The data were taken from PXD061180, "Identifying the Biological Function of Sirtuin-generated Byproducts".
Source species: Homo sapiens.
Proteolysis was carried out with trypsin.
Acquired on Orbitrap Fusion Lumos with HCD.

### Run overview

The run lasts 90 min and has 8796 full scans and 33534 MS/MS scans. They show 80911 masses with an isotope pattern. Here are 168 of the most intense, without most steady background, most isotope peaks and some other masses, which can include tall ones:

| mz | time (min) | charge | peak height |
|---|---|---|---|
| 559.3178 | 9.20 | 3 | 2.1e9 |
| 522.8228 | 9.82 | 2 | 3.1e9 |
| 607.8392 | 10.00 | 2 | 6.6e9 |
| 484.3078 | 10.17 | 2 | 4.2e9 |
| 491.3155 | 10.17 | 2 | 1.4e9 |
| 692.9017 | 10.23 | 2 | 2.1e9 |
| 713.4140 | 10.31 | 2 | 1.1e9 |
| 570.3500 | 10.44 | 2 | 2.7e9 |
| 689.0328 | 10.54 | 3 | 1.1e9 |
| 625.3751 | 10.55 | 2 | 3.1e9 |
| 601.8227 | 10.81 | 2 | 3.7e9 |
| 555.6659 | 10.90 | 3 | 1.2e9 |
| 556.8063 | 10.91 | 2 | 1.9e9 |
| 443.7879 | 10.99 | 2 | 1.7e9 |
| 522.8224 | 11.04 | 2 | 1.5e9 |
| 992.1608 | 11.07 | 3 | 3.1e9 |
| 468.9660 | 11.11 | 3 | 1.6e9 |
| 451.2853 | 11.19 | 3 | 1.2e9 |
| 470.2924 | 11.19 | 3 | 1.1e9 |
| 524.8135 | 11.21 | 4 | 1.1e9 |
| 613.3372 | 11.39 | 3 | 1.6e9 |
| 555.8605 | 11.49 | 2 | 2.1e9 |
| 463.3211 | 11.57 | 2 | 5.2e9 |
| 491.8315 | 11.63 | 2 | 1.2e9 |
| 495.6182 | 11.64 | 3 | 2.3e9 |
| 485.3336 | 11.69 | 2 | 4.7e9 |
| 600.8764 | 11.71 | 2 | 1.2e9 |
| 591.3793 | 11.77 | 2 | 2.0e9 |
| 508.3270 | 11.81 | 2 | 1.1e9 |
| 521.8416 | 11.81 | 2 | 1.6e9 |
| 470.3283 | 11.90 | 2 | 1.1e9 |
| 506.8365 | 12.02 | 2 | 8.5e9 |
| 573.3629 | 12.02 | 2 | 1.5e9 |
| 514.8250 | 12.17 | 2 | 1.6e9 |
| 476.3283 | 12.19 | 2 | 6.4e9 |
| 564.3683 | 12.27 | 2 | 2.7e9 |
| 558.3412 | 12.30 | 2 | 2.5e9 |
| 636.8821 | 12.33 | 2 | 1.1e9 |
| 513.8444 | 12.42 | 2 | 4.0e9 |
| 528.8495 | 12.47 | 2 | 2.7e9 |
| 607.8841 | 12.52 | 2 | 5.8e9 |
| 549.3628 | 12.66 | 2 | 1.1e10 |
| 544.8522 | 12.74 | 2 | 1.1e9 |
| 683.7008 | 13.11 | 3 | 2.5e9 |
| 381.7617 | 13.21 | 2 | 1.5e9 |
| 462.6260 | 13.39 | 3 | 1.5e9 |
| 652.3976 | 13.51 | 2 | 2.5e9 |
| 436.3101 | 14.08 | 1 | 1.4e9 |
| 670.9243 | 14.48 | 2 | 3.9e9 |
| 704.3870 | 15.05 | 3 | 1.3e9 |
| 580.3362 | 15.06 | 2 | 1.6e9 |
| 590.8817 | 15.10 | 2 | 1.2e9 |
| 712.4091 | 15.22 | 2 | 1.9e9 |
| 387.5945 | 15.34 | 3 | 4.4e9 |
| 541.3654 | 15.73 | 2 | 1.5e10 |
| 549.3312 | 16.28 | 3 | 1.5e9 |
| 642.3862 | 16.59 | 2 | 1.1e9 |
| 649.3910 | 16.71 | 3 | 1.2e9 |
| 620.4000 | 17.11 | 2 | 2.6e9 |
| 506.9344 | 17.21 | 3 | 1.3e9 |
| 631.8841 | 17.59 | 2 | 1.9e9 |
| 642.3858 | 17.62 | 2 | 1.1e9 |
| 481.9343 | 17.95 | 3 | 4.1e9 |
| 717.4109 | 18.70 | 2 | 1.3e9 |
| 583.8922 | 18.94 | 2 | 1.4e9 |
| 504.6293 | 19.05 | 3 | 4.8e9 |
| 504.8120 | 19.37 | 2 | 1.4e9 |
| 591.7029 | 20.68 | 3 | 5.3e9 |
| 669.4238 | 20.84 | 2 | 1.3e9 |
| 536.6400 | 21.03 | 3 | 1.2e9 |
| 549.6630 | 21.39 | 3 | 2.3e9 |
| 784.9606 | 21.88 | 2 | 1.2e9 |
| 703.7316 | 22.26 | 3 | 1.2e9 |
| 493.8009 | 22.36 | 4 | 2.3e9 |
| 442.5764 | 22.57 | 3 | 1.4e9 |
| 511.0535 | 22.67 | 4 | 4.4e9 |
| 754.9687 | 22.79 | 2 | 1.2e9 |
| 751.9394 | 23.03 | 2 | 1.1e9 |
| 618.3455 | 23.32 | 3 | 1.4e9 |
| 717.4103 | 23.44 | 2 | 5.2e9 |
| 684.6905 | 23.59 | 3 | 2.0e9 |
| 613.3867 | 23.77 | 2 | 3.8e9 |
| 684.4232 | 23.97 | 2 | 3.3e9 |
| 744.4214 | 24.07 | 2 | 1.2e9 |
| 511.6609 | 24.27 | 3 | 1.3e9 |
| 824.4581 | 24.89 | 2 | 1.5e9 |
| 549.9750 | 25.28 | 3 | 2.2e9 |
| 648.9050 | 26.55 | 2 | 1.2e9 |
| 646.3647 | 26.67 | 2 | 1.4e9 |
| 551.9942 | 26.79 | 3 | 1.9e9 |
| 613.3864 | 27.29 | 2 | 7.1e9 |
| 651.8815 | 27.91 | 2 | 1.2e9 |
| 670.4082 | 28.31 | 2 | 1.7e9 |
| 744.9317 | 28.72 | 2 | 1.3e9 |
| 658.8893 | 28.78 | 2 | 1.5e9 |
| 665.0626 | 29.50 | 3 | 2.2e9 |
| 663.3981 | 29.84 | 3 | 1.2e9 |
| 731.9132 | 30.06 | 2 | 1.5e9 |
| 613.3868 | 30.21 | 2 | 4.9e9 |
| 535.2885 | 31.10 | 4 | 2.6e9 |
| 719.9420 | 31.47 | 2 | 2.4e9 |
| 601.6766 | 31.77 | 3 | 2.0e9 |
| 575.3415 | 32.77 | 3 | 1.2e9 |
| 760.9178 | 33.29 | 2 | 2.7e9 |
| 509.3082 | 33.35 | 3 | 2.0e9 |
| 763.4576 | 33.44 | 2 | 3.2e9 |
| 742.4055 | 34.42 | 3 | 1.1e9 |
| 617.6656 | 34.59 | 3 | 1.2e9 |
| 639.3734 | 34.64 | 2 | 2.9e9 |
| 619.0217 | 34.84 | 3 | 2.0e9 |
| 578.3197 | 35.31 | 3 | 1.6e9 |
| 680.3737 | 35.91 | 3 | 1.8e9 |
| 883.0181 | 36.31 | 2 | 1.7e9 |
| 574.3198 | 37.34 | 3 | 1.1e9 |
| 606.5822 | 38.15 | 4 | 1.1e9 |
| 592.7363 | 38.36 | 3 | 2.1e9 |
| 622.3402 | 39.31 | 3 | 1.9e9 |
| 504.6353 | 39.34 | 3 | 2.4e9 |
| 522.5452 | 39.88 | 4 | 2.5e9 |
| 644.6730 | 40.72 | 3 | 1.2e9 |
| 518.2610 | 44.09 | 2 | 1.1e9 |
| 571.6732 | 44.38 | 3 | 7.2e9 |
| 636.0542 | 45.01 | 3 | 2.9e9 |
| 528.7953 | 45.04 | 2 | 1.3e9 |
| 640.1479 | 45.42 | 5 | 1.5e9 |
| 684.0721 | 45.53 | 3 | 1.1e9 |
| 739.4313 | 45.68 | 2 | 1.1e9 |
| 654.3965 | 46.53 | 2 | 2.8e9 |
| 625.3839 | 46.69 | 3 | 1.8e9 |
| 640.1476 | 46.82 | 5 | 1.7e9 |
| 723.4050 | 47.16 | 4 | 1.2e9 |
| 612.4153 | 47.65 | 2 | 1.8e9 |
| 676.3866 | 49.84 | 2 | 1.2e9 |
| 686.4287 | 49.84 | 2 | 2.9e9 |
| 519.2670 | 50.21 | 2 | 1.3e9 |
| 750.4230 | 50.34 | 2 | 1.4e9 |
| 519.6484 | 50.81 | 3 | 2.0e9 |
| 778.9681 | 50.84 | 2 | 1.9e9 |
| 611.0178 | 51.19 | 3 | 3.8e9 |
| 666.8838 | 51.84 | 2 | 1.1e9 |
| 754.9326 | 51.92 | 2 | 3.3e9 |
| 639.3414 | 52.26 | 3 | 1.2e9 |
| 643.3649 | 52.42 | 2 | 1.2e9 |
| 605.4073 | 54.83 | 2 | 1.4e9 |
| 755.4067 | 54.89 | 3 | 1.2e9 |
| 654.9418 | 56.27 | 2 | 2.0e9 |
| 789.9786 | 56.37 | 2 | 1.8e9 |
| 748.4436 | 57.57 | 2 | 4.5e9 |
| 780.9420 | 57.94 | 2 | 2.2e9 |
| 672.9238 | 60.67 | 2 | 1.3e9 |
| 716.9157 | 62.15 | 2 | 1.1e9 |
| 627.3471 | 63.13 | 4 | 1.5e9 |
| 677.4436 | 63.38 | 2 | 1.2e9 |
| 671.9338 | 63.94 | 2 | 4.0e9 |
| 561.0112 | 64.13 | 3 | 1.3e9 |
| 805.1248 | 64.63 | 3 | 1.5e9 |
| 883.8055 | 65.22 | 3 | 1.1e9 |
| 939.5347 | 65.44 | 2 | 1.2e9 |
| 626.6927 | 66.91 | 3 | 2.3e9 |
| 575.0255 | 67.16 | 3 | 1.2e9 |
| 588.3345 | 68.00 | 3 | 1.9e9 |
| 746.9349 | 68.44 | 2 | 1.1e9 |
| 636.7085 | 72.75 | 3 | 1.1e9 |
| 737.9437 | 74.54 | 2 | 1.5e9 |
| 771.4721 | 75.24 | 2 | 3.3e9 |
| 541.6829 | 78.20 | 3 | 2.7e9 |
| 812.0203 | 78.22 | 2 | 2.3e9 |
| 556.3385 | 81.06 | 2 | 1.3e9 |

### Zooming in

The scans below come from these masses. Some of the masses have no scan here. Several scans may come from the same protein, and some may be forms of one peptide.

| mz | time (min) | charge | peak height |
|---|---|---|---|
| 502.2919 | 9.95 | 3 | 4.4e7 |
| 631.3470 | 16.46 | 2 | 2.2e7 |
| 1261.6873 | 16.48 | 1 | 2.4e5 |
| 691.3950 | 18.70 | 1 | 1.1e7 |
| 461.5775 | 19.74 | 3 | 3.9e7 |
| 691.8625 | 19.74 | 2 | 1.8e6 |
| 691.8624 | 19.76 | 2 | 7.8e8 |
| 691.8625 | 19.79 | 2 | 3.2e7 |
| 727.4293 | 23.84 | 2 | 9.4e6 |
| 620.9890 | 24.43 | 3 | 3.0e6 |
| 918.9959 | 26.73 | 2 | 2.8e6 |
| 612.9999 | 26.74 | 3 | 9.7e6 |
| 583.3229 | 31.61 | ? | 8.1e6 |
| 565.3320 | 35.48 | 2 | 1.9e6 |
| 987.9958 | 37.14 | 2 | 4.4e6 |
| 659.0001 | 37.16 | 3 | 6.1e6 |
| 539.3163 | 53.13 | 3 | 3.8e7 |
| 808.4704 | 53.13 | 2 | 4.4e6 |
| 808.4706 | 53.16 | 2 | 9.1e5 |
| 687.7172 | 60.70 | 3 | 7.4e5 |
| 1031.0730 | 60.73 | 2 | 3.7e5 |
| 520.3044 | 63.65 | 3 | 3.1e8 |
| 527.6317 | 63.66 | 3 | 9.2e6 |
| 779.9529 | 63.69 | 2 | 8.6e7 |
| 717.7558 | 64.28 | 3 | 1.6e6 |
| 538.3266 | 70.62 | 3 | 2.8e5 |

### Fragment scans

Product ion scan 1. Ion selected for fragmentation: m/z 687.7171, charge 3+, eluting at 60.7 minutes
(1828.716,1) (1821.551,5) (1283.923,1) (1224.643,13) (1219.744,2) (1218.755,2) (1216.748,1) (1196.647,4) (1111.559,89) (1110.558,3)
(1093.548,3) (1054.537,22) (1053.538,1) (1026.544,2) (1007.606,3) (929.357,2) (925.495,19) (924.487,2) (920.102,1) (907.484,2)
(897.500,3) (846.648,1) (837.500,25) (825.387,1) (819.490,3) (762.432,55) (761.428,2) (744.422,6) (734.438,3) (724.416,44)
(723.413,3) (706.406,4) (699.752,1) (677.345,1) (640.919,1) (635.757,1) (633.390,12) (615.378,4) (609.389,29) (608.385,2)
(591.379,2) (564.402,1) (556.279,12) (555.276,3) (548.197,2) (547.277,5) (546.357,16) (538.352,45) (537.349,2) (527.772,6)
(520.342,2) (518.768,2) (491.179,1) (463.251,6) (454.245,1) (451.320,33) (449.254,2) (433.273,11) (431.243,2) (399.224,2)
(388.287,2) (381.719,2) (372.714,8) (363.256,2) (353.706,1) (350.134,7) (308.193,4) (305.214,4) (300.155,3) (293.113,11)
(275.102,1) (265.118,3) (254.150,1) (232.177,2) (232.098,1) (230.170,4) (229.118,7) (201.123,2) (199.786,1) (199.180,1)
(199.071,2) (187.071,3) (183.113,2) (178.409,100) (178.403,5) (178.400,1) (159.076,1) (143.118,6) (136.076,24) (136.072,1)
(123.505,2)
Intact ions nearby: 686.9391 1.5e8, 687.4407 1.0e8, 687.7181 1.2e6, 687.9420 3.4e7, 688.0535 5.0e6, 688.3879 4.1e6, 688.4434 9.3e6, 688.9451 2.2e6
Candidates, best first: {"[+304.2071]-QLSEYEGILDASK[+304.2071]": 0.99}
Protein: Protein phosphatase Slingshot homolog 1 (SSH1, Q8WYL5)
Annotation: Imm-Y 136.076, internal AS 159.076, internal LS-H2O 183.113, internal EG 187.071, internal LS 201.123, internal LD 229.118, internal EY-CO 265.118, internal EY-H2O 275.102, internal EY 293.113, internal EGI 300.155, whole tag 305.214, internal YEG 350.134, y4-H2O++ 353.706, internal GILD 399.224, b1 433.273, y1 451.320, y2-H2O 520.342, y2 538.352, b2 546.357, y3-H2O 591.379, y3 609.389, b3-H2O 615.378, b3 633.390, y4-H2O 706.406, y4 724.416, a4 734.438, b4-H2O 744.422, b4 762.432, y5-H2O 819.490, y5 837.500, a5 897.500, b5-H2O 907.484, b5 925.495, y7 1007.606, a6 1026.544, b6 1054.537, b7-H2O 1093.548, b7 1111.559, a8 1196.647, b8 1224.643

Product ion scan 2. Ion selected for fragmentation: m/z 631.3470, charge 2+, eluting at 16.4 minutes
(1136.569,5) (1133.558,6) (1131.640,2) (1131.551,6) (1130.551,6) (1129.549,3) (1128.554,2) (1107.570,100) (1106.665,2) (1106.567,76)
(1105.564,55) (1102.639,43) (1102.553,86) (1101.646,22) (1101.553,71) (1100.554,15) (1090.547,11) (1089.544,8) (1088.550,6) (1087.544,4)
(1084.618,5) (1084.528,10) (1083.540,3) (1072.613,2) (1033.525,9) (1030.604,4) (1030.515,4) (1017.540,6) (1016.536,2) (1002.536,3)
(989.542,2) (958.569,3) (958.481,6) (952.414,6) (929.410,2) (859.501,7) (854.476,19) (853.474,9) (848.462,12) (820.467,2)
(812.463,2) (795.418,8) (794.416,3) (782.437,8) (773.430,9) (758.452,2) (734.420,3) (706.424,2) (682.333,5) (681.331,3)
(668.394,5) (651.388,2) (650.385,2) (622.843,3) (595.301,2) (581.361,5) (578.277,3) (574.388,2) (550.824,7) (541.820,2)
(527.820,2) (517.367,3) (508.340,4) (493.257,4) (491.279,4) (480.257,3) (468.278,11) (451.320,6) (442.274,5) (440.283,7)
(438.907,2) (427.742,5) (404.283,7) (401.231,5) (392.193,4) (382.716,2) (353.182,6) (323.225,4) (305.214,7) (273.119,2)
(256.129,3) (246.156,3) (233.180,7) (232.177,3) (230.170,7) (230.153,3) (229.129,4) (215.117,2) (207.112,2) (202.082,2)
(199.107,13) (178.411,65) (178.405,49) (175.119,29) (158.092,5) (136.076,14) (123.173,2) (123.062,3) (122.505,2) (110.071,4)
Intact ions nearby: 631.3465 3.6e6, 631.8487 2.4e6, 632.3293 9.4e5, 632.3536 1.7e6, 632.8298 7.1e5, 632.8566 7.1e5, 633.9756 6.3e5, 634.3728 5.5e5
Candidates, best first: {"[+304.2071]-YLSNAYAR": 0.90}
Protein: Chloride intracellular channel protein 1 (CLIC1, O00299)
Annotation: Imm-Y 136.076, y1-NH3 158.092, y1 175.119, y2-NH3 229.129, y2 246.156, whole tag 305.214, y3-NH3 392.193, a1 440.283, b1 468.278, y4 480.257, b2 581.361, b3-H2O 650.385, b3 668.394, y6 681.331, b4 782.437, y7 794.416, b5 853.474, b6 1016.536

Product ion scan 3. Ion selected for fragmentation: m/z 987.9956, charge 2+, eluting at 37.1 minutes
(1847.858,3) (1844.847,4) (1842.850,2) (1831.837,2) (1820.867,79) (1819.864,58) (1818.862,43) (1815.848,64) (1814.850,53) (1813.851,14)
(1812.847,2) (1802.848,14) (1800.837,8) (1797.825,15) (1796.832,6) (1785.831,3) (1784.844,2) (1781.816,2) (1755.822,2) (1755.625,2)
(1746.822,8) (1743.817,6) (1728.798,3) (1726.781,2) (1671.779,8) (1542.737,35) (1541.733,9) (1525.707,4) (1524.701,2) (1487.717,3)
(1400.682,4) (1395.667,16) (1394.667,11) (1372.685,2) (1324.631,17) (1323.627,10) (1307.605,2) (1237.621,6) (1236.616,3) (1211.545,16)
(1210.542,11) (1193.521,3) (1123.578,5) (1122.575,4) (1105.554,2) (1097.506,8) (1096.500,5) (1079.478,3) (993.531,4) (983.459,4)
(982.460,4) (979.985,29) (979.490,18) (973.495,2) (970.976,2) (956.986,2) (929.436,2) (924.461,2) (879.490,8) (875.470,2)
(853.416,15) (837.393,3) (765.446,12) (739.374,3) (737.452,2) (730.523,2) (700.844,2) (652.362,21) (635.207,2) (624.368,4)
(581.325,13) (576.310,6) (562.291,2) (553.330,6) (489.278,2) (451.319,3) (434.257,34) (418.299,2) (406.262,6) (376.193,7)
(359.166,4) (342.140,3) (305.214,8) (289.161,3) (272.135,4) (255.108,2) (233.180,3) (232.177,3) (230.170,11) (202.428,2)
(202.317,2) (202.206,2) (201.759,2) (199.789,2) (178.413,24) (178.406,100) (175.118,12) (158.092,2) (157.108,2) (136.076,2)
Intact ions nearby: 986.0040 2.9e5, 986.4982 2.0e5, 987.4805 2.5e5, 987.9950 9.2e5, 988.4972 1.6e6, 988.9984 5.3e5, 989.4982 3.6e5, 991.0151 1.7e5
Candidates, best first: {"[+304.2071]-EFALNNENYSLSNR": 0.99}
Protein: Leucine zipper protein 1 (LUZP1, Q86V48)
Annotation: Imm-Y 136.076, y1-H2O 157.108, y1-NH3 158.092, y1 175.118, y2-NH3 272.135, y2 289.161, whole tag 305.214, y3-NH3 359.166, y3 376.193, a1 406.262, b1 434.257, y4 489.278, a2 553.330, y5 576.310, b2 581.325, a3 624.368, b3 652.362, a4 737.452, y6 739.374, b4 765.446, y7 853.416, b5 879.490, precursor-NH3++ 979.490, precursor-NH3++ isotope 979.985, y8 982.460, y8 isotope 983.459, b6 993.531, y9-NH3 1079.478, y9 1096.500, b7-NH3 1105.554, b7 1122.575, b7 isotope 1123.578, y10-NH3 1193.521, y10 1210.542, y10 isotope 1211.545, b8 1236.616, y11 1323.627, y12 1394.667, y12 isotope 1395.667, y13-NH3 1524.701, y13 1541.733

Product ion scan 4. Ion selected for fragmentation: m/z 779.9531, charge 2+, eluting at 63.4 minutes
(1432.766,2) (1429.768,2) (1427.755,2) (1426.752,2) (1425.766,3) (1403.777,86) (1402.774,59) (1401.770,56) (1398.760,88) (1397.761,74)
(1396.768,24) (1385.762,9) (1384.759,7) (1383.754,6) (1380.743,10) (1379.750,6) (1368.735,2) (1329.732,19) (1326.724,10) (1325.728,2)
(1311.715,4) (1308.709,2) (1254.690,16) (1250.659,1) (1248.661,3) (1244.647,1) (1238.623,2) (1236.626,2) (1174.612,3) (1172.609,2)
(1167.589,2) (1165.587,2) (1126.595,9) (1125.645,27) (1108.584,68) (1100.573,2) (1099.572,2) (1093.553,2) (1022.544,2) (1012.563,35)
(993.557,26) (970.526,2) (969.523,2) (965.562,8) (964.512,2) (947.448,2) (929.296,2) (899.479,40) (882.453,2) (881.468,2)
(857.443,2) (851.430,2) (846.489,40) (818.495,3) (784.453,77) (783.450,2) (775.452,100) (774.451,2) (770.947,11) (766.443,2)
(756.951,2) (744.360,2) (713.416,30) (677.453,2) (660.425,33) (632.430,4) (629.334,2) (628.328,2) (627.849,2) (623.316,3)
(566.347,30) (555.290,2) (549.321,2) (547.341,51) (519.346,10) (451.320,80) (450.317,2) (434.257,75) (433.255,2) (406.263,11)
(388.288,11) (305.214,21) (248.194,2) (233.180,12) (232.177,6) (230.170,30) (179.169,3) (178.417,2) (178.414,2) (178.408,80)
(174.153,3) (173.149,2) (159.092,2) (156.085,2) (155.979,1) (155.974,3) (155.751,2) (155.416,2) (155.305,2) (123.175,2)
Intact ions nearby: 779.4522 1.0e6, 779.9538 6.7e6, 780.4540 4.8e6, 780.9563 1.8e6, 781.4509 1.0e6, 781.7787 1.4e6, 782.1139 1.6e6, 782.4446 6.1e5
Candidates, best first: {"[+304.2071]-EILDAFDK[+304.2071]": 0.99}
Protein: Prosaposin (PSAP, P07602)
Annotation: whole tag 305.214, a1 406.263, b1 434.257, y1 451.320, a2 519.346, b2 547.341, y2-NH3 549.321, y2 566.347, a3 632.430, b3 660.425, y3 713.416, y4-H2O 766.443, precursor-H2O++ 770.947, b4 775.452, y4 784.453, a5 818.495, b5 846.489, y5-H2O 881.468, y5-NH3 882.453, y5 899.479, a6 965.562, b6 993.557, y6 1012.563, b7 1108.584, y7 1125.645

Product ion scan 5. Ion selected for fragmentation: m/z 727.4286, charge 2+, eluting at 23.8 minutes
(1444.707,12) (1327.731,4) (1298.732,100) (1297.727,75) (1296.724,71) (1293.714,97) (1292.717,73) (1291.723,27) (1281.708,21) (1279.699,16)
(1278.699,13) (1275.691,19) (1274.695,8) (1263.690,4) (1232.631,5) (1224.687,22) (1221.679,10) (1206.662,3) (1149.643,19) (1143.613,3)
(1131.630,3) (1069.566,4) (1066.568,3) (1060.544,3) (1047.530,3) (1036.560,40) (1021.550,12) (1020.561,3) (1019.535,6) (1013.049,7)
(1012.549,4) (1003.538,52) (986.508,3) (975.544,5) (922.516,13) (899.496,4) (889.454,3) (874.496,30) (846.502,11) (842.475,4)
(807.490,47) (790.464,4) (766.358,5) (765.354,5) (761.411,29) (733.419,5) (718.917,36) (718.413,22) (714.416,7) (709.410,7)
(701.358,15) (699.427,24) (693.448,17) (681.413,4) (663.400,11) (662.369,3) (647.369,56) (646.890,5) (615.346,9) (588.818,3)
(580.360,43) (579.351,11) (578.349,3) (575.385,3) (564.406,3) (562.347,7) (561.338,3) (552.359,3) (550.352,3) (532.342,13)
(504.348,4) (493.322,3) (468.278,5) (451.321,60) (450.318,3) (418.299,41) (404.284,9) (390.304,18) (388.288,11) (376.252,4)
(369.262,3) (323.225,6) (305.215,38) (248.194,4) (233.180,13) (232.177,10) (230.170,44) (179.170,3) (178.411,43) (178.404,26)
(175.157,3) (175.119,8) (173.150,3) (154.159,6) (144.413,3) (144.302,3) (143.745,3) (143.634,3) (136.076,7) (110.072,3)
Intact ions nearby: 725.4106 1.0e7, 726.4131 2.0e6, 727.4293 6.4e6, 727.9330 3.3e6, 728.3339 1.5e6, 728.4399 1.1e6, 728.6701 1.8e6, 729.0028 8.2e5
Candidates, best first: {"[+304.2071]-LNDNLEK[+304.2071]": 0.99}
Protein: Chloride intracellular channel protein 1 (CLIC1, O00299)
Annotation: whole tag 305.215, a1 390.304, b1 418.299, y1 451.321, a2 504.348, b2 532.342, y2-H2O 562.347, y2 580.360, b3 647.369, y3 693.448, precursor-NH3++ 718.917, a4 733.419, b4 761.411, y4-NH3 790.464, y4 807.490, a5 846.502, b5 874.496, y5 922.516, a6 975.544, b6-NH3 986.508, b6 1003.538, y6-NH3 1019.535, y6 1036.560

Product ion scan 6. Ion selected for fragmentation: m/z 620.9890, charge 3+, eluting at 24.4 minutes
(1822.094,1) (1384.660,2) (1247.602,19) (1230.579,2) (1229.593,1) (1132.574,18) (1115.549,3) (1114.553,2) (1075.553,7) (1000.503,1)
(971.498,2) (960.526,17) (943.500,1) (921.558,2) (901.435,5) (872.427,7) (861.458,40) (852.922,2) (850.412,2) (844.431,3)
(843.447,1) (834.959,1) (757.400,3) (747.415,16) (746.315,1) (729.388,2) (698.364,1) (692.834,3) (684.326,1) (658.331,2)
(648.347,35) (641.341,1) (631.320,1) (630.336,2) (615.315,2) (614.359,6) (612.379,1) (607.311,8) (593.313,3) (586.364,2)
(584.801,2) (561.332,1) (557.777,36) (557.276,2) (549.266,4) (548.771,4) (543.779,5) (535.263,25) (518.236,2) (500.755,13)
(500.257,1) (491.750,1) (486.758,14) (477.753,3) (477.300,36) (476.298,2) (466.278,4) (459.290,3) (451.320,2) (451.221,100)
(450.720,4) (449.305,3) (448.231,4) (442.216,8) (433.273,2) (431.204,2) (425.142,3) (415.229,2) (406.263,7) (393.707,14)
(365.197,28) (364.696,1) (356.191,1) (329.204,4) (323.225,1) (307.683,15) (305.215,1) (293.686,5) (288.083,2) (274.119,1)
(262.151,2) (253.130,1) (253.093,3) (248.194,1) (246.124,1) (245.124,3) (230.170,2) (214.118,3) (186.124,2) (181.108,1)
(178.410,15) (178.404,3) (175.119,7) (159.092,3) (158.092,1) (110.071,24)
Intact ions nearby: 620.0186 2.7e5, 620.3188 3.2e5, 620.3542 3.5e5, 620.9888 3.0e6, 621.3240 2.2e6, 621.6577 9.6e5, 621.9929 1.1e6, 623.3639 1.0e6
Candidates, best first: {"[+304.2071]-TAHDGDVNVISWSR": 0.99}
Protein: Glutamate-rich WD repeat-containing protein 1 (GRWD1, Q9BQ67)
Annotation: Imm-H 110.071, y1-NH3 158.092, Imm-W 159.092, y1 175.119, internal VN-CO 186.124, internal VN 214.118, y2-NH3 245.124, internal SW-CO 246.124, internal HD 253.093, y2 262.151, internal SW 274.119, internal DGD 288.083, whole tag 305.215, b3++ 307.683, b4-H2O++ 356.191, b4++ 365.197, b5++ 393.707, b1 406.263, internal HDGD 425.142, y3-NH3 431.204, b6-H2O++ 442.216, y3 448.231, a2 449.305, b6++ 451.221, b2-H2O 459.290, b2 477.300, b7-H2O++ 491.750, b7++ 500.755, y4-NH3 518.236, y4 535.263, b8-H2O++ 548.771, b8-NH3++ 549.266, b8++ 557.777, a3 586.364, b9++ 607.311, b3 614.359, precursor-NH3+++ 615.315, y5-H2O 630.336, y5-NH3 631.320, y5 648.347, y12-NH3++ 684.326, y12++ 692.834, b11-H2O++ 698.364, b4 729.388, y6 747.415, y7-H2O 843.447, y7-NH3 844.431, y7 861.458, b6 901.435, y8-NH3 943.500, y8 960.526, b7 1000.503, y9 1075.553, b8 1114.553, y10-NH3 1115.549, y10 1132.574, y11-H2O 1229.593, y11-NH3 1230.579, y11 1247.602, y12 1384.660

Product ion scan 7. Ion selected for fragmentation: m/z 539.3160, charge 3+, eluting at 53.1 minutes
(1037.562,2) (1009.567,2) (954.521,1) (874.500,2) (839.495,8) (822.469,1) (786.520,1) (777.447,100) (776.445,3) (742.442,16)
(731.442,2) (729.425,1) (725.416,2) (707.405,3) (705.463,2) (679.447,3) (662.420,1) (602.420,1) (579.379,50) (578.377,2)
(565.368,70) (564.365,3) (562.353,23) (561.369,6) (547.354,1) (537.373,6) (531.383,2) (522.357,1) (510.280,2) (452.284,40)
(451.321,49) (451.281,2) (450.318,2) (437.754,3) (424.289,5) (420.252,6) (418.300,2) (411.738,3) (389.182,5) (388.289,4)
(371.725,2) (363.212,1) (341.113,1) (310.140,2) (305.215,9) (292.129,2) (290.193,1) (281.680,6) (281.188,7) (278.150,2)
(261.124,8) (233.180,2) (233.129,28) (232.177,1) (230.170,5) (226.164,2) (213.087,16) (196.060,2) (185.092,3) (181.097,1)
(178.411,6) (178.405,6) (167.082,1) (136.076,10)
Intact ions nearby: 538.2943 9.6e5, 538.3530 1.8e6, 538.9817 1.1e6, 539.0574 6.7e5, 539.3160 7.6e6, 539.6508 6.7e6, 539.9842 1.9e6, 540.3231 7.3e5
Candidates, best first: {"[+304.2071]-FLPDPYQK[+304.2071]": 0.99}
Protein: Prosaposin (PSAP, P07602)
Annotation: Imm-Y 136.076, internal PD-CO 185.092, internal PD 213.087, y1++ 226.164, internal PY-CO 233.129, internal PY 261.124, y2-NH3++ 281.680, y2++ 290.193, internal YQ 292.129, whole tag 305.215, internal PDP 310.140, y3-NH3++ 363.212, y3++ 371.725, internal PYQ 389.182, y4-NH3++ 411.738, y4++ 420.252, a1 424.289, y1 451.321, b1 452.284, a2 537.373, b2-H2O 547.354, y2-H2O 561.369, y2-NH3 562.353, b2 565.368, y2 579.379, b3 662.420, y3-NH3 725.416, y3 742.442, b4 777.447, y4-NH3 822.469, y4 839.495, b5 874.500, y5 954.521, a6 1009.567, b6 1037.562

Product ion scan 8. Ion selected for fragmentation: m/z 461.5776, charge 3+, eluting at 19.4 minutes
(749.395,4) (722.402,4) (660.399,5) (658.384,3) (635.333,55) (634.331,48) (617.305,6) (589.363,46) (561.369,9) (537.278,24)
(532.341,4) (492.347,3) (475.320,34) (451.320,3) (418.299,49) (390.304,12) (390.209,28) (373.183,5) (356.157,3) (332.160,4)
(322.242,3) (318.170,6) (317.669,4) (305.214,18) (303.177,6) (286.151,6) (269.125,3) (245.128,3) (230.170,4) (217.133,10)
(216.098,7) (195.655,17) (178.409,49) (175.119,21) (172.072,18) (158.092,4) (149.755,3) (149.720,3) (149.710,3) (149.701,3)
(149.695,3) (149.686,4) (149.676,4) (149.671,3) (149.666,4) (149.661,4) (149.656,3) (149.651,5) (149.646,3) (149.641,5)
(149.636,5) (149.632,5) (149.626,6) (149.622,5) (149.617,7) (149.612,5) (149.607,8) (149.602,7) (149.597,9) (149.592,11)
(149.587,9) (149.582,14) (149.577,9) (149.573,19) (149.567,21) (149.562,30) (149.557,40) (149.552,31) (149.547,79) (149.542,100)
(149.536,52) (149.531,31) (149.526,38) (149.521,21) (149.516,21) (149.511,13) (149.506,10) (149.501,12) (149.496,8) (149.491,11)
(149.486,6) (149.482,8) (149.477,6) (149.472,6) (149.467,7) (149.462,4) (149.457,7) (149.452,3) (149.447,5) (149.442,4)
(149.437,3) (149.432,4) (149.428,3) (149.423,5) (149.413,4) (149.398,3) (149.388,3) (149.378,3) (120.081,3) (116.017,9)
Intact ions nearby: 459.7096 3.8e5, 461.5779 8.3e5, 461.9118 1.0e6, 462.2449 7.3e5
Candidates, best first: {"[+304.2071]-IGNC[+57.0215]PFSQR": 0.99}
Protein: Chloride intracellular channel protein 1 (CLIC1, O00299) (or a close relative)
Annotation: Imm-F 120.081, y1-NH3 158.092, y1 175.119, y2-NH3 286.151, y2 303.177, whole tag 305.214, y5++ 317.669, internal PFS 332.160, y3-NH3 373.183, y3 390.209, a1 390.304, b1 418.299, b2 475.320, y4 537.278, a3 561.369, b3 589.363, y5-NH3 617.305, y5 634.331, b4 749.395

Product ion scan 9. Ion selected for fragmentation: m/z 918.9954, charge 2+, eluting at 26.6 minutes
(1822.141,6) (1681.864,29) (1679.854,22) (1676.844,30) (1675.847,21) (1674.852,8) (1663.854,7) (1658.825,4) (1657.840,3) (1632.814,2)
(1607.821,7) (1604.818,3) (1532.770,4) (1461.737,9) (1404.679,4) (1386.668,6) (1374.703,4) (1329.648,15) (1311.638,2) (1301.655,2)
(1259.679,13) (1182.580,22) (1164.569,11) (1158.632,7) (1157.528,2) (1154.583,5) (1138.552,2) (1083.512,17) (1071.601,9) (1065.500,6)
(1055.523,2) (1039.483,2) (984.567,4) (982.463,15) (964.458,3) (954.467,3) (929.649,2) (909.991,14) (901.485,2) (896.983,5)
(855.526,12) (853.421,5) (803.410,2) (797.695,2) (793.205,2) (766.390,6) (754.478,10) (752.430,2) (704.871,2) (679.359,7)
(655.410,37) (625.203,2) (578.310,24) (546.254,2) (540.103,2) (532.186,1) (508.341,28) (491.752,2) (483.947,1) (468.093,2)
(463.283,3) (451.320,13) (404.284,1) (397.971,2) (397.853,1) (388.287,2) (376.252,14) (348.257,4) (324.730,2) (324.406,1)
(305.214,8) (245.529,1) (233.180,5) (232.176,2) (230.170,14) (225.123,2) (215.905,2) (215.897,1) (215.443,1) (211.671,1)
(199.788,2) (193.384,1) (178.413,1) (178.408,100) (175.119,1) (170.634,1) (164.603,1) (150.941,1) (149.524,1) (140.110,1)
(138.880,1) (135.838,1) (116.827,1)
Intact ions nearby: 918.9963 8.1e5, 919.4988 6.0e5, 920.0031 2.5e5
Candidates, best first: {"[+304.2071]-ASDTSSETVFGK[+304.2071]": 0.99}
Protein: Leucine zipper protein 1 (LUZP1, Q86V48)
Annotation: whole tag 305.214, a1 348.257, b1 376.252, y1 451.320, b2 463.283, y2 508.341, b3 578.310, y3 655.410, b4 679.359, y4 754.478, b5 766.390, b6 853.421, y5 855.526, precursor-H2O++ 909.991, a7 954.467, b7-H2O 964.458, b7 982.463, y6 984.567, a8 1055.523, b8-H2O 1065.500, y7 1071.601, b8 1083.512, a9 1154.583, y8 1158.632, b9-H2O 1164.569, b9 1182.580, y9 1259.679, a10 1301.655, b10-H2O 1311.638, b10 1329.648, y10 1374.703, b11 1386.668, y11 1461.737

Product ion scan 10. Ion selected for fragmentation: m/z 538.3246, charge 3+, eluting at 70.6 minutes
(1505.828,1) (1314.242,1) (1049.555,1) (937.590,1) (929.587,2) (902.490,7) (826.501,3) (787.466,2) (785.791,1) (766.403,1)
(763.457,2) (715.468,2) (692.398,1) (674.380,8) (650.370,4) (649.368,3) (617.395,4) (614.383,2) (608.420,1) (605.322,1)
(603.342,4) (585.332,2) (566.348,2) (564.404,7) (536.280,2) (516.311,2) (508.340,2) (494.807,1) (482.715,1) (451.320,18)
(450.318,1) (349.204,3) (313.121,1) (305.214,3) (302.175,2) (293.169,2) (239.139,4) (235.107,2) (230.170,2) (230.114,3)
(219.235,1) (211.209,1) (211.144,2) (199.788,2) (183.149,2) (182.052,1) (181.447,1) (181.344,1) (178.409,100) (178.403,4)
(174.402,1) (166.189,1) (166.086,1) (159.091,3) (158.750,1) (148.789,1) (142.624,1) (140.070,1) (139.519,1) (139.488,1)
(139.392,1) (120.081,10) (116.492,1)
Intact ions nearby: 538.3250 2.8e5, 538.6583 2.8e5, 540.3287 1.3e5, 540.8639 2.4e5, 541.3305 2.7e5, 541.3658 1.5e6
Candidates, best first: {"[+304.2071]-PNSALDFLK[+304.2071]": 0.99}
Protein: c-Myc-binding protein (MYCBP, Q99417)
Annotation: Imm-F 120.081, whole tag 305.214, y1 451.320, b2 516.311, y2 564.404, b3-H2O 585.332, b3 603.342, b4 674.380, b5 787.466, y4 826.501, b6 902.490, b7 1049.555

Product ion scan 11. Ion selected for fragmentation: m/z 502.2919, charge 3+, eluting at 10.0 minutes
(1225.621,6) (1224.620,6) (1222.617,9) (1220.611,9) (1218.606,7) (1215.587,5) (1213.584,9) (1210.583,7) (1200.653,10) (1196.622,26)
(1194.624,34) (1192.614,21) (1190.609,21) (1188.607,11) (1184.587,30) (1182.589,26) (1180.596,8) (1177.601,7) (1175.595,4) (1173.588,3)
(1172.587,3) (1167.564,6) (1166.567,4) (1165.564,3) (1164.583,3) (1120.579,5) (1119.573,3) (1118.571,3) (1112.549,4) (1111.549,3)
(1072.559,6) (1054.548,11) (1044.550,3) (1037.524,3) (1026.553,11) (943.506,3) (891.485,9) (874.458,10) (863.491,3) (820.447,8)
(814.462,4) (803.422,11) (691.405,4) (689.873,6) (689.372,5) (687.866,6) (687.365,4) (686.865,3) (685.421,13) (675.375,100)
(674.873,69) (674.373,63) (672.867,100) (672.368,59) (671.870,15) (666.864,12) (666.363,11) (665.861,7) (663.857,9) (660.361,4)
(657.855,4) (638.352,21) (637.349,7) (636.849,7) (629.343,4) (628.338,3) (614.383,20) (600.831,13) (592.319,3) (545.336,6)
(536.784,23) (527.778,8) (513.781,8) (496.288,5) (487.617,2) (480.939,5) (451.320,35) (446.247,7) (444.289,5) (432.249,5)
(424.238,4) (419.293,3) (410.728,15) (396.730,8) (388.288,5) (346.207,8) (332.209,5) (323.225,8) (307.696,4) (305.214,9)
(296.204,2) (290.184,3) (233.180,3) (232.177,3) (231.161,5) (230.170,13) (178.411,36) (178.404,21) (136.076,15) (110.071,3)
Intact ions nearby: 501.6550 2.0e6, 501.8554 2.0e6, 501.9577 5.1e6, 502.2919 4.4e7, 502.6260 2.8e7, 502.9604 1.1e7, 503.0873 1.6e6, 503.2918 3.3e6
Candidates, best first: {"[+304.2071]-RTEEAYK[+304.2071]": 0.99}
Protein: Ceramide transfer protein (CERT1, Q9Y5P4)
Annotation: Imm-Y 136.076, b1++ 231.161, whole tag 305.214, y2++ 307.696, b3++ 346.207, b4++ 410.728, b5++ 446.247, y1 451.320, precursor-H2O+++ 496.288, b6++ 527.778, b2-NH3 545.336, y2 614.383, b3-NH3 674.373, y3 685.421, b3 691.405, b4-NH3 803.422, y4 814.462, b4 820.447, a5 863.491, b5-NH3 874.458, b5 891.485, y5 943.506, a6 1026.553, b6-NH3 1037.524, y6 1044.550, b6 1054.548

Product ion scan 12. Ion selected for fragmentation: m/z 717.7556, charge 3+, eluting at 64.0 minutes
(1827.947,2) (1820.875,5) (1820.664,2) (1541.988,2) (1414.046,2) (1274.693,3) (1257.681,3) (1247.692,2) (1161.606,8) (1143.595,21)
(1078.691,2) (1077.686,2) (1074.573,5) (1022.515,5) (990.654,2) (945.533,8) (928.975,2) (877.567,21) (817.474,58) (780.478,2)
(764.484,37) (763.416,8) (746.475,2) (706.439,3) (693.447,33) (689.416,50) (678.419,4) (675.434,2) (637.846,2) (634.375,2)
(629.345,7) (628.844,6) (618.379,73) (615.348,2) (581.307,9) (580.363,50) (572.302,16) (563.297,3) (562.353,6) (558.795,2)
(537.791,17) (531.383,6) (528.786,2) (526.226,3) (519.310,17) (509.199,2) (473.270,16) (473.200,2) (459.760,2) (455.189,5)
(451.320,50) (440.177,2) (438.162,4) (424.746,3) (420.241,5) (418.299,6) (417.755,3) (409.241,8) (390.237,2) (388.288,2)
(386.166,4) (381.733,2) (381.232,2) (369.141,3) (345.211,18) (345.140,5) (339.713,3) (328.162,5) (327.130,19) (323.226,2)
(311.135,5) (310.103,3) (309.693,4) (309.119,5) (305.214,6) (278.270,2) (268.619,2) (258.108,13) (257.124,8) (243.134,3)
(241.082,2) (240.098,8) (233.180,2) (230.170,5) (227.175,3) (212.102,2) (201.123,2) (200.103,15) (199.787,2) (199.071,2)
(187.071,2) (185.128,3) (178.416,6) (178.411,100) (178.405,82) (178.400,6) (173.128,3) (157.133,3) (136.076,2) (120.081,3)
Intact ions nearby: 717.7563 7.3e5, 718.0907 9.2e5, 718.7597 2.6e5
Candidates, best first: {"[+304.2071]-DVVAQQESILALEK[+304.2071]": 0.99}
Protein: Transcription initiation factor TFIID subunit 2 (TAF2, Q6P1X5)
Annotation: internal LA-CO 157.133, internal SI-CO 173.128, internal LA 185.128, internal AQ 200.103, internal SI 201.123, internal IL 227.175, internal QE-H2O 240.098, internal LE 243.134, internal QQ 257.124, internal QE 258.108, whole tag 305.214, internal QES-H2O 327.130, internal AQQ 328.162, internal QES 345.140, internal QQE 386.166, b1 420.241, y1 451.320, internal QQES 473.200, b2 519.310, y2-H2O 562.353, y2 580.363, b3 618.379, y3-H2O 675.434, b4 689.416, y3 693.447, y4-H2O 746.475, y4 764.484, b5 817.474, y5 877.567, b6 945.533, y6 990.654, b7 1074.573, y7 1077.686, y7 isotope 1078.691, b8-H2O 1143.595, b8 1161.606, b9 1274.693

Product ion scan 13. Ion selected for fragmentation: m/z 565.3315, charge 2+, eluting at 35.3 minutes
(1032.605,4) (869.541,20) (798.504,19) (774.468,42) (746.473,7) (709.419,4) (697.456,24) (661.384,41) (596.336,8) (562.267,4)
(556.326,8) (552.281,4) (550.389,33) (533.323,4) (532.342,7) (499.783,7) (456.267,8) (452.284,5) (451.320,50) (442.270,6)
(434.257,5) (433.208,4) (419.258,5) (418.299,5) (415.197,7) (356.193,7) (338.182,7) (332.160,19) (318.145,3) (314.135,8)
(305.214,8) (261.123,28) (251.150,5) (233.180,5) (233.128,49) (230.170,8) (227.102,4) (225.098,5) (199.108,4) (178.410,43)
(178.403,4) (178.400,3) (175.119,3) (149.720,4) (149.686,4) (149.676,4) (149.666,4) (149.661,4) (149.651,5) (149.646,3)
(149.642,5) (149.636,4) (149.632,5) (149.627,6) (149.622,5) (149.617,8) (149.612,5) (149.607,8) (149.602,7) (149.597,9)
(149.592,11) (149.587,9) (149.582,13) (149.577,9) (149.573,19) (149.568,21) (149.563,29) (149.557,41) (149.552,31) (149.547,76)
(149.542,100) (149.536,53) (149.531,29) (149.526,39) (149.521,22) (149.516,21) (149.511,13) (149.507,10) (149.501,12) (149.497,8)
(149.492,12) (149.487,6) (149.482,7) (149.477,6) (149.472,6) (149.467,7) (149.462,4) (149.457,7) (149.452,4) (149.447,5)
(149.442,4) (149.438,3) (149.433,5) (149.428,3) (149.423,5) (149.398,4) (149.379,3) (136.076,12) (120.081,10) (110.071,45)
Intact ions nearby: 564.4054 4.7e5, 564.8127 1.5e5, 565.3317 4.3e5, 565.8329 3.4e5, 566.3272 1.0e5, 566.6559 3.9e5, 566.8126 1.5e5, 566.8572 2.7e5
Candidates, best first: not identified

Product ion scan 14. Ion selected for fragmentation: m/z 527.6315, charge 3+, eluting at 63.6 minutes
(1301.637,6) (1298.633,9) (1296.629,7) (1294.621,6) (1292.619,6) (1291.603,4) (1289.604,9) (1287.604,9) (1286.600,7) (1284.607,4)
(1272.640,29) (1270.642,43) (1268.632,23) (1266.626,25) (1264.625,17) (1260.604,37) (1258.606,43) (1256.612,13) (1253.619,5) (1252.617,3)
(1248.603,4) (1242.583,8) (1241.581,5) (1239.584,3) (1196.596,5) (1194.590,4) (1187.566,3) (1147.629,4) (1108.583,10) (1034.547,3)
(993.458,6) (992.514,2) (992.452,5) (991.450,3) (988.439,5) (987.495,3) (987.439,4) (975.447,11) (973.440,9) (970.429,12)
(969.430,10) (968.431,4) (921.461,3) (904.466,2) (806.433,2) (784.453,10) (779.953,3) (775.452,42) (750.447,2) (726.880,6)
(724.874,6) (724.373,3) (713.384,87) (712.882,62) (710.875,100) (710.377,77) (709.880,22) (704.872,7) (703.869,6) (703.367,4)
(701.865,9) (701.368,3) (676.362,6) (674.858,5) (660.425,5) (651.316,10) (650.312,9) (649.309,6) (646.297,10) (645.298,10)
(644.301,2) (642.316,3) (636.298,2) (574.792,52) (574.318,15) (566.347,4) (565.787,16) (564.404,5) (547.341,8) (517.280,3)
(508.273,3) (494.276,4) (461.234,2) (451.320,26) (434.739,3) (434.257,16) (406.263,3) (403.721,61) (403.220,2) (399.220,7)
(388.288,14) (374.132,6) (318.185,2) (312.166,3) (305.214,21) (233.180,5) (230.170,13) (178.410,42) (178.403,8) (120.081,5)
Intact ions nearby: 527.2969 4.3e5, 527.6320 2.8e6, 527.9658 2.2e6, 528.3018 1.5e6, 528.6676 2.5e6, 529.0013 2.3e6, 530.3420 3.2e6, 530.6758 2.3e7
Candidates, best first: not identified

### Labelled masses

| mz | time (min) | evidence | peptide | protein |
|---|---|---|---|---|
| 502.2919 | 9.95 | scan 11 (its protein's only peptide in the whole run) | [+304.2071]-RTEEAYK[+304.2071] | CERT1 (rests on one peptide) |
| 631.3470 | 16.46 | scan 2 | [+304.2071]-YLSNAYAR | CLIC1 |
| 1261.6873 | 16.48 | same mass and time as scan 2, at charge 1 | [+304.2071]-YLSNAYAR | CLIC1 |
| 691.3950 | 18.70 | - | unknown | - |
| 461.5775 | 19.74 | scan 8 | [+304.2071]-IGNC[+57.0215]PFSQR | CLIC1 (or a close relative) |
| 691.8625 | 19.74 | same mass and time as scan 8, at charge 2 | [+304.2071]-IGNC[+57.0215]PFSQR | CLIC1 (or a close relative) |
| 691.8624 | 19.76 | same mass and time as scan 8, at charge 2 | [+304.2071]-IGNC[+57.0215]PFSQR | CLIC1 (or a close relative) |
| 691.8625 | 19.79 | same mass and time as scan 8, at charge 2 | [+304.2071]-IGNC[+57.0215]PFSQR | CLIC1 (or a close relative) |
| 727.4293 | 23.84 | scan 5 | [+304.2071]-LNDNLEK[+304.2071] | CLIC1 |
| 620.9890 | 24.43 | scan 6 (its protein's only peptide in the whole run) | [+304.2071]-TAHDGDVNVISWSR | GRWD1 (rests on one peptide) |
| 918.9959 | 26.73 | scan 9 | [+304.2071]-ASDTSSETVFGK[+304.2071] | LUZP1 |
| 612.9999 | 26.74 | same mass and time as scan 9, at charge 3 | [+304.2071]-ASDTSSETVFGK[+304.2071] | LUZP1 |
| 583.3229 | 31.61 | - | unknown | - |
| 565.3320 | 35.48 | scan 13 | unknown | - |
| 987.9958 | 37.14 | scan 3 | [+304.2071]-EFALNNENYSLSNR | LUZP1 |
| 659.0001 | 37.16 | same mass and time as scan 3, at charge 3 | [+304.2071]-EFALNNENYSLSNR | LUZP1 |
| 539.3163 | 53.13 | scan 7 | [+304.2071]-FLPDPYQK[+304.2071] | PSAP |
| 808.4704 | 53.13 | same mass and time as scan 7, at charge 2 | [+304.2071]-FLPDPYQK[+304.2071] | PSAP |
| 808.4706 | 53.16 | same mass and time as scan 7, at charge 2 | [+304.2071]-FLPDPYQK[+304.2071] | PSAP |
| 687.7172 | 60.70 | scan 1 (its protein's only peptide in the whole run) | [+304.2071]-QLSEYEGILDASK[+304.2071] | SSH1 (rests on one peptide) |
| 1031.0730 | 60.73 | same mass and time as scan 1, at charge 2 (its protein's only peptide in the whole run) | [+304.2071]-QLSEYEGILDASK[+304.2071] | SSH1 (rests on one peptide) |
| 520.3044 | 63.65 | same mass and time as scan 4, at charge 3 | [+304.2071]-EILDAFDK[+304.2071] | PSAP |
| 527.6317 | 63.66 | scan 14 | unknown | - |
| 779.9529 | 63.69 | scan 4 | [+304.2071]-EILDAFDK[+304.2071] | PSAP |
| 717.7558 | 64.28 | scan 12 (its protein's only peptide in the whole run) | [+304.2071]-DVVAQQESILALEK[+304.2071] | TAF2 (rests on one peptide) |
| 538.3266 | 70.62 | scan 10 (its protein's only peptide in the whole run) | [+304.2071]-PNSALDFLK[+304.2071] | MYCBP (rests on one peptide) |

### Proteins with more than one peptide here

- Scans 2, 5 and 8: 3 peptides of Chloride intracellular channel protein 1 (CLIC1, O00299). These scans cover residues 21-29, 125-131 and 209-216 of its 241 residues. 1 of the peptides could also come from a close relative.
- Scans 3 and 9: 2 peptides of Leucine zipper protein 1 (LUZP1, Q86V48). These scans cover residues 406-419 and 530-541 of its 1076 residues.
- Scans 4 and 7: 2 peptides of Prosaposin (PSAP, P07602). These scans cover residues 337-344 and 442-449 of its 524 residues.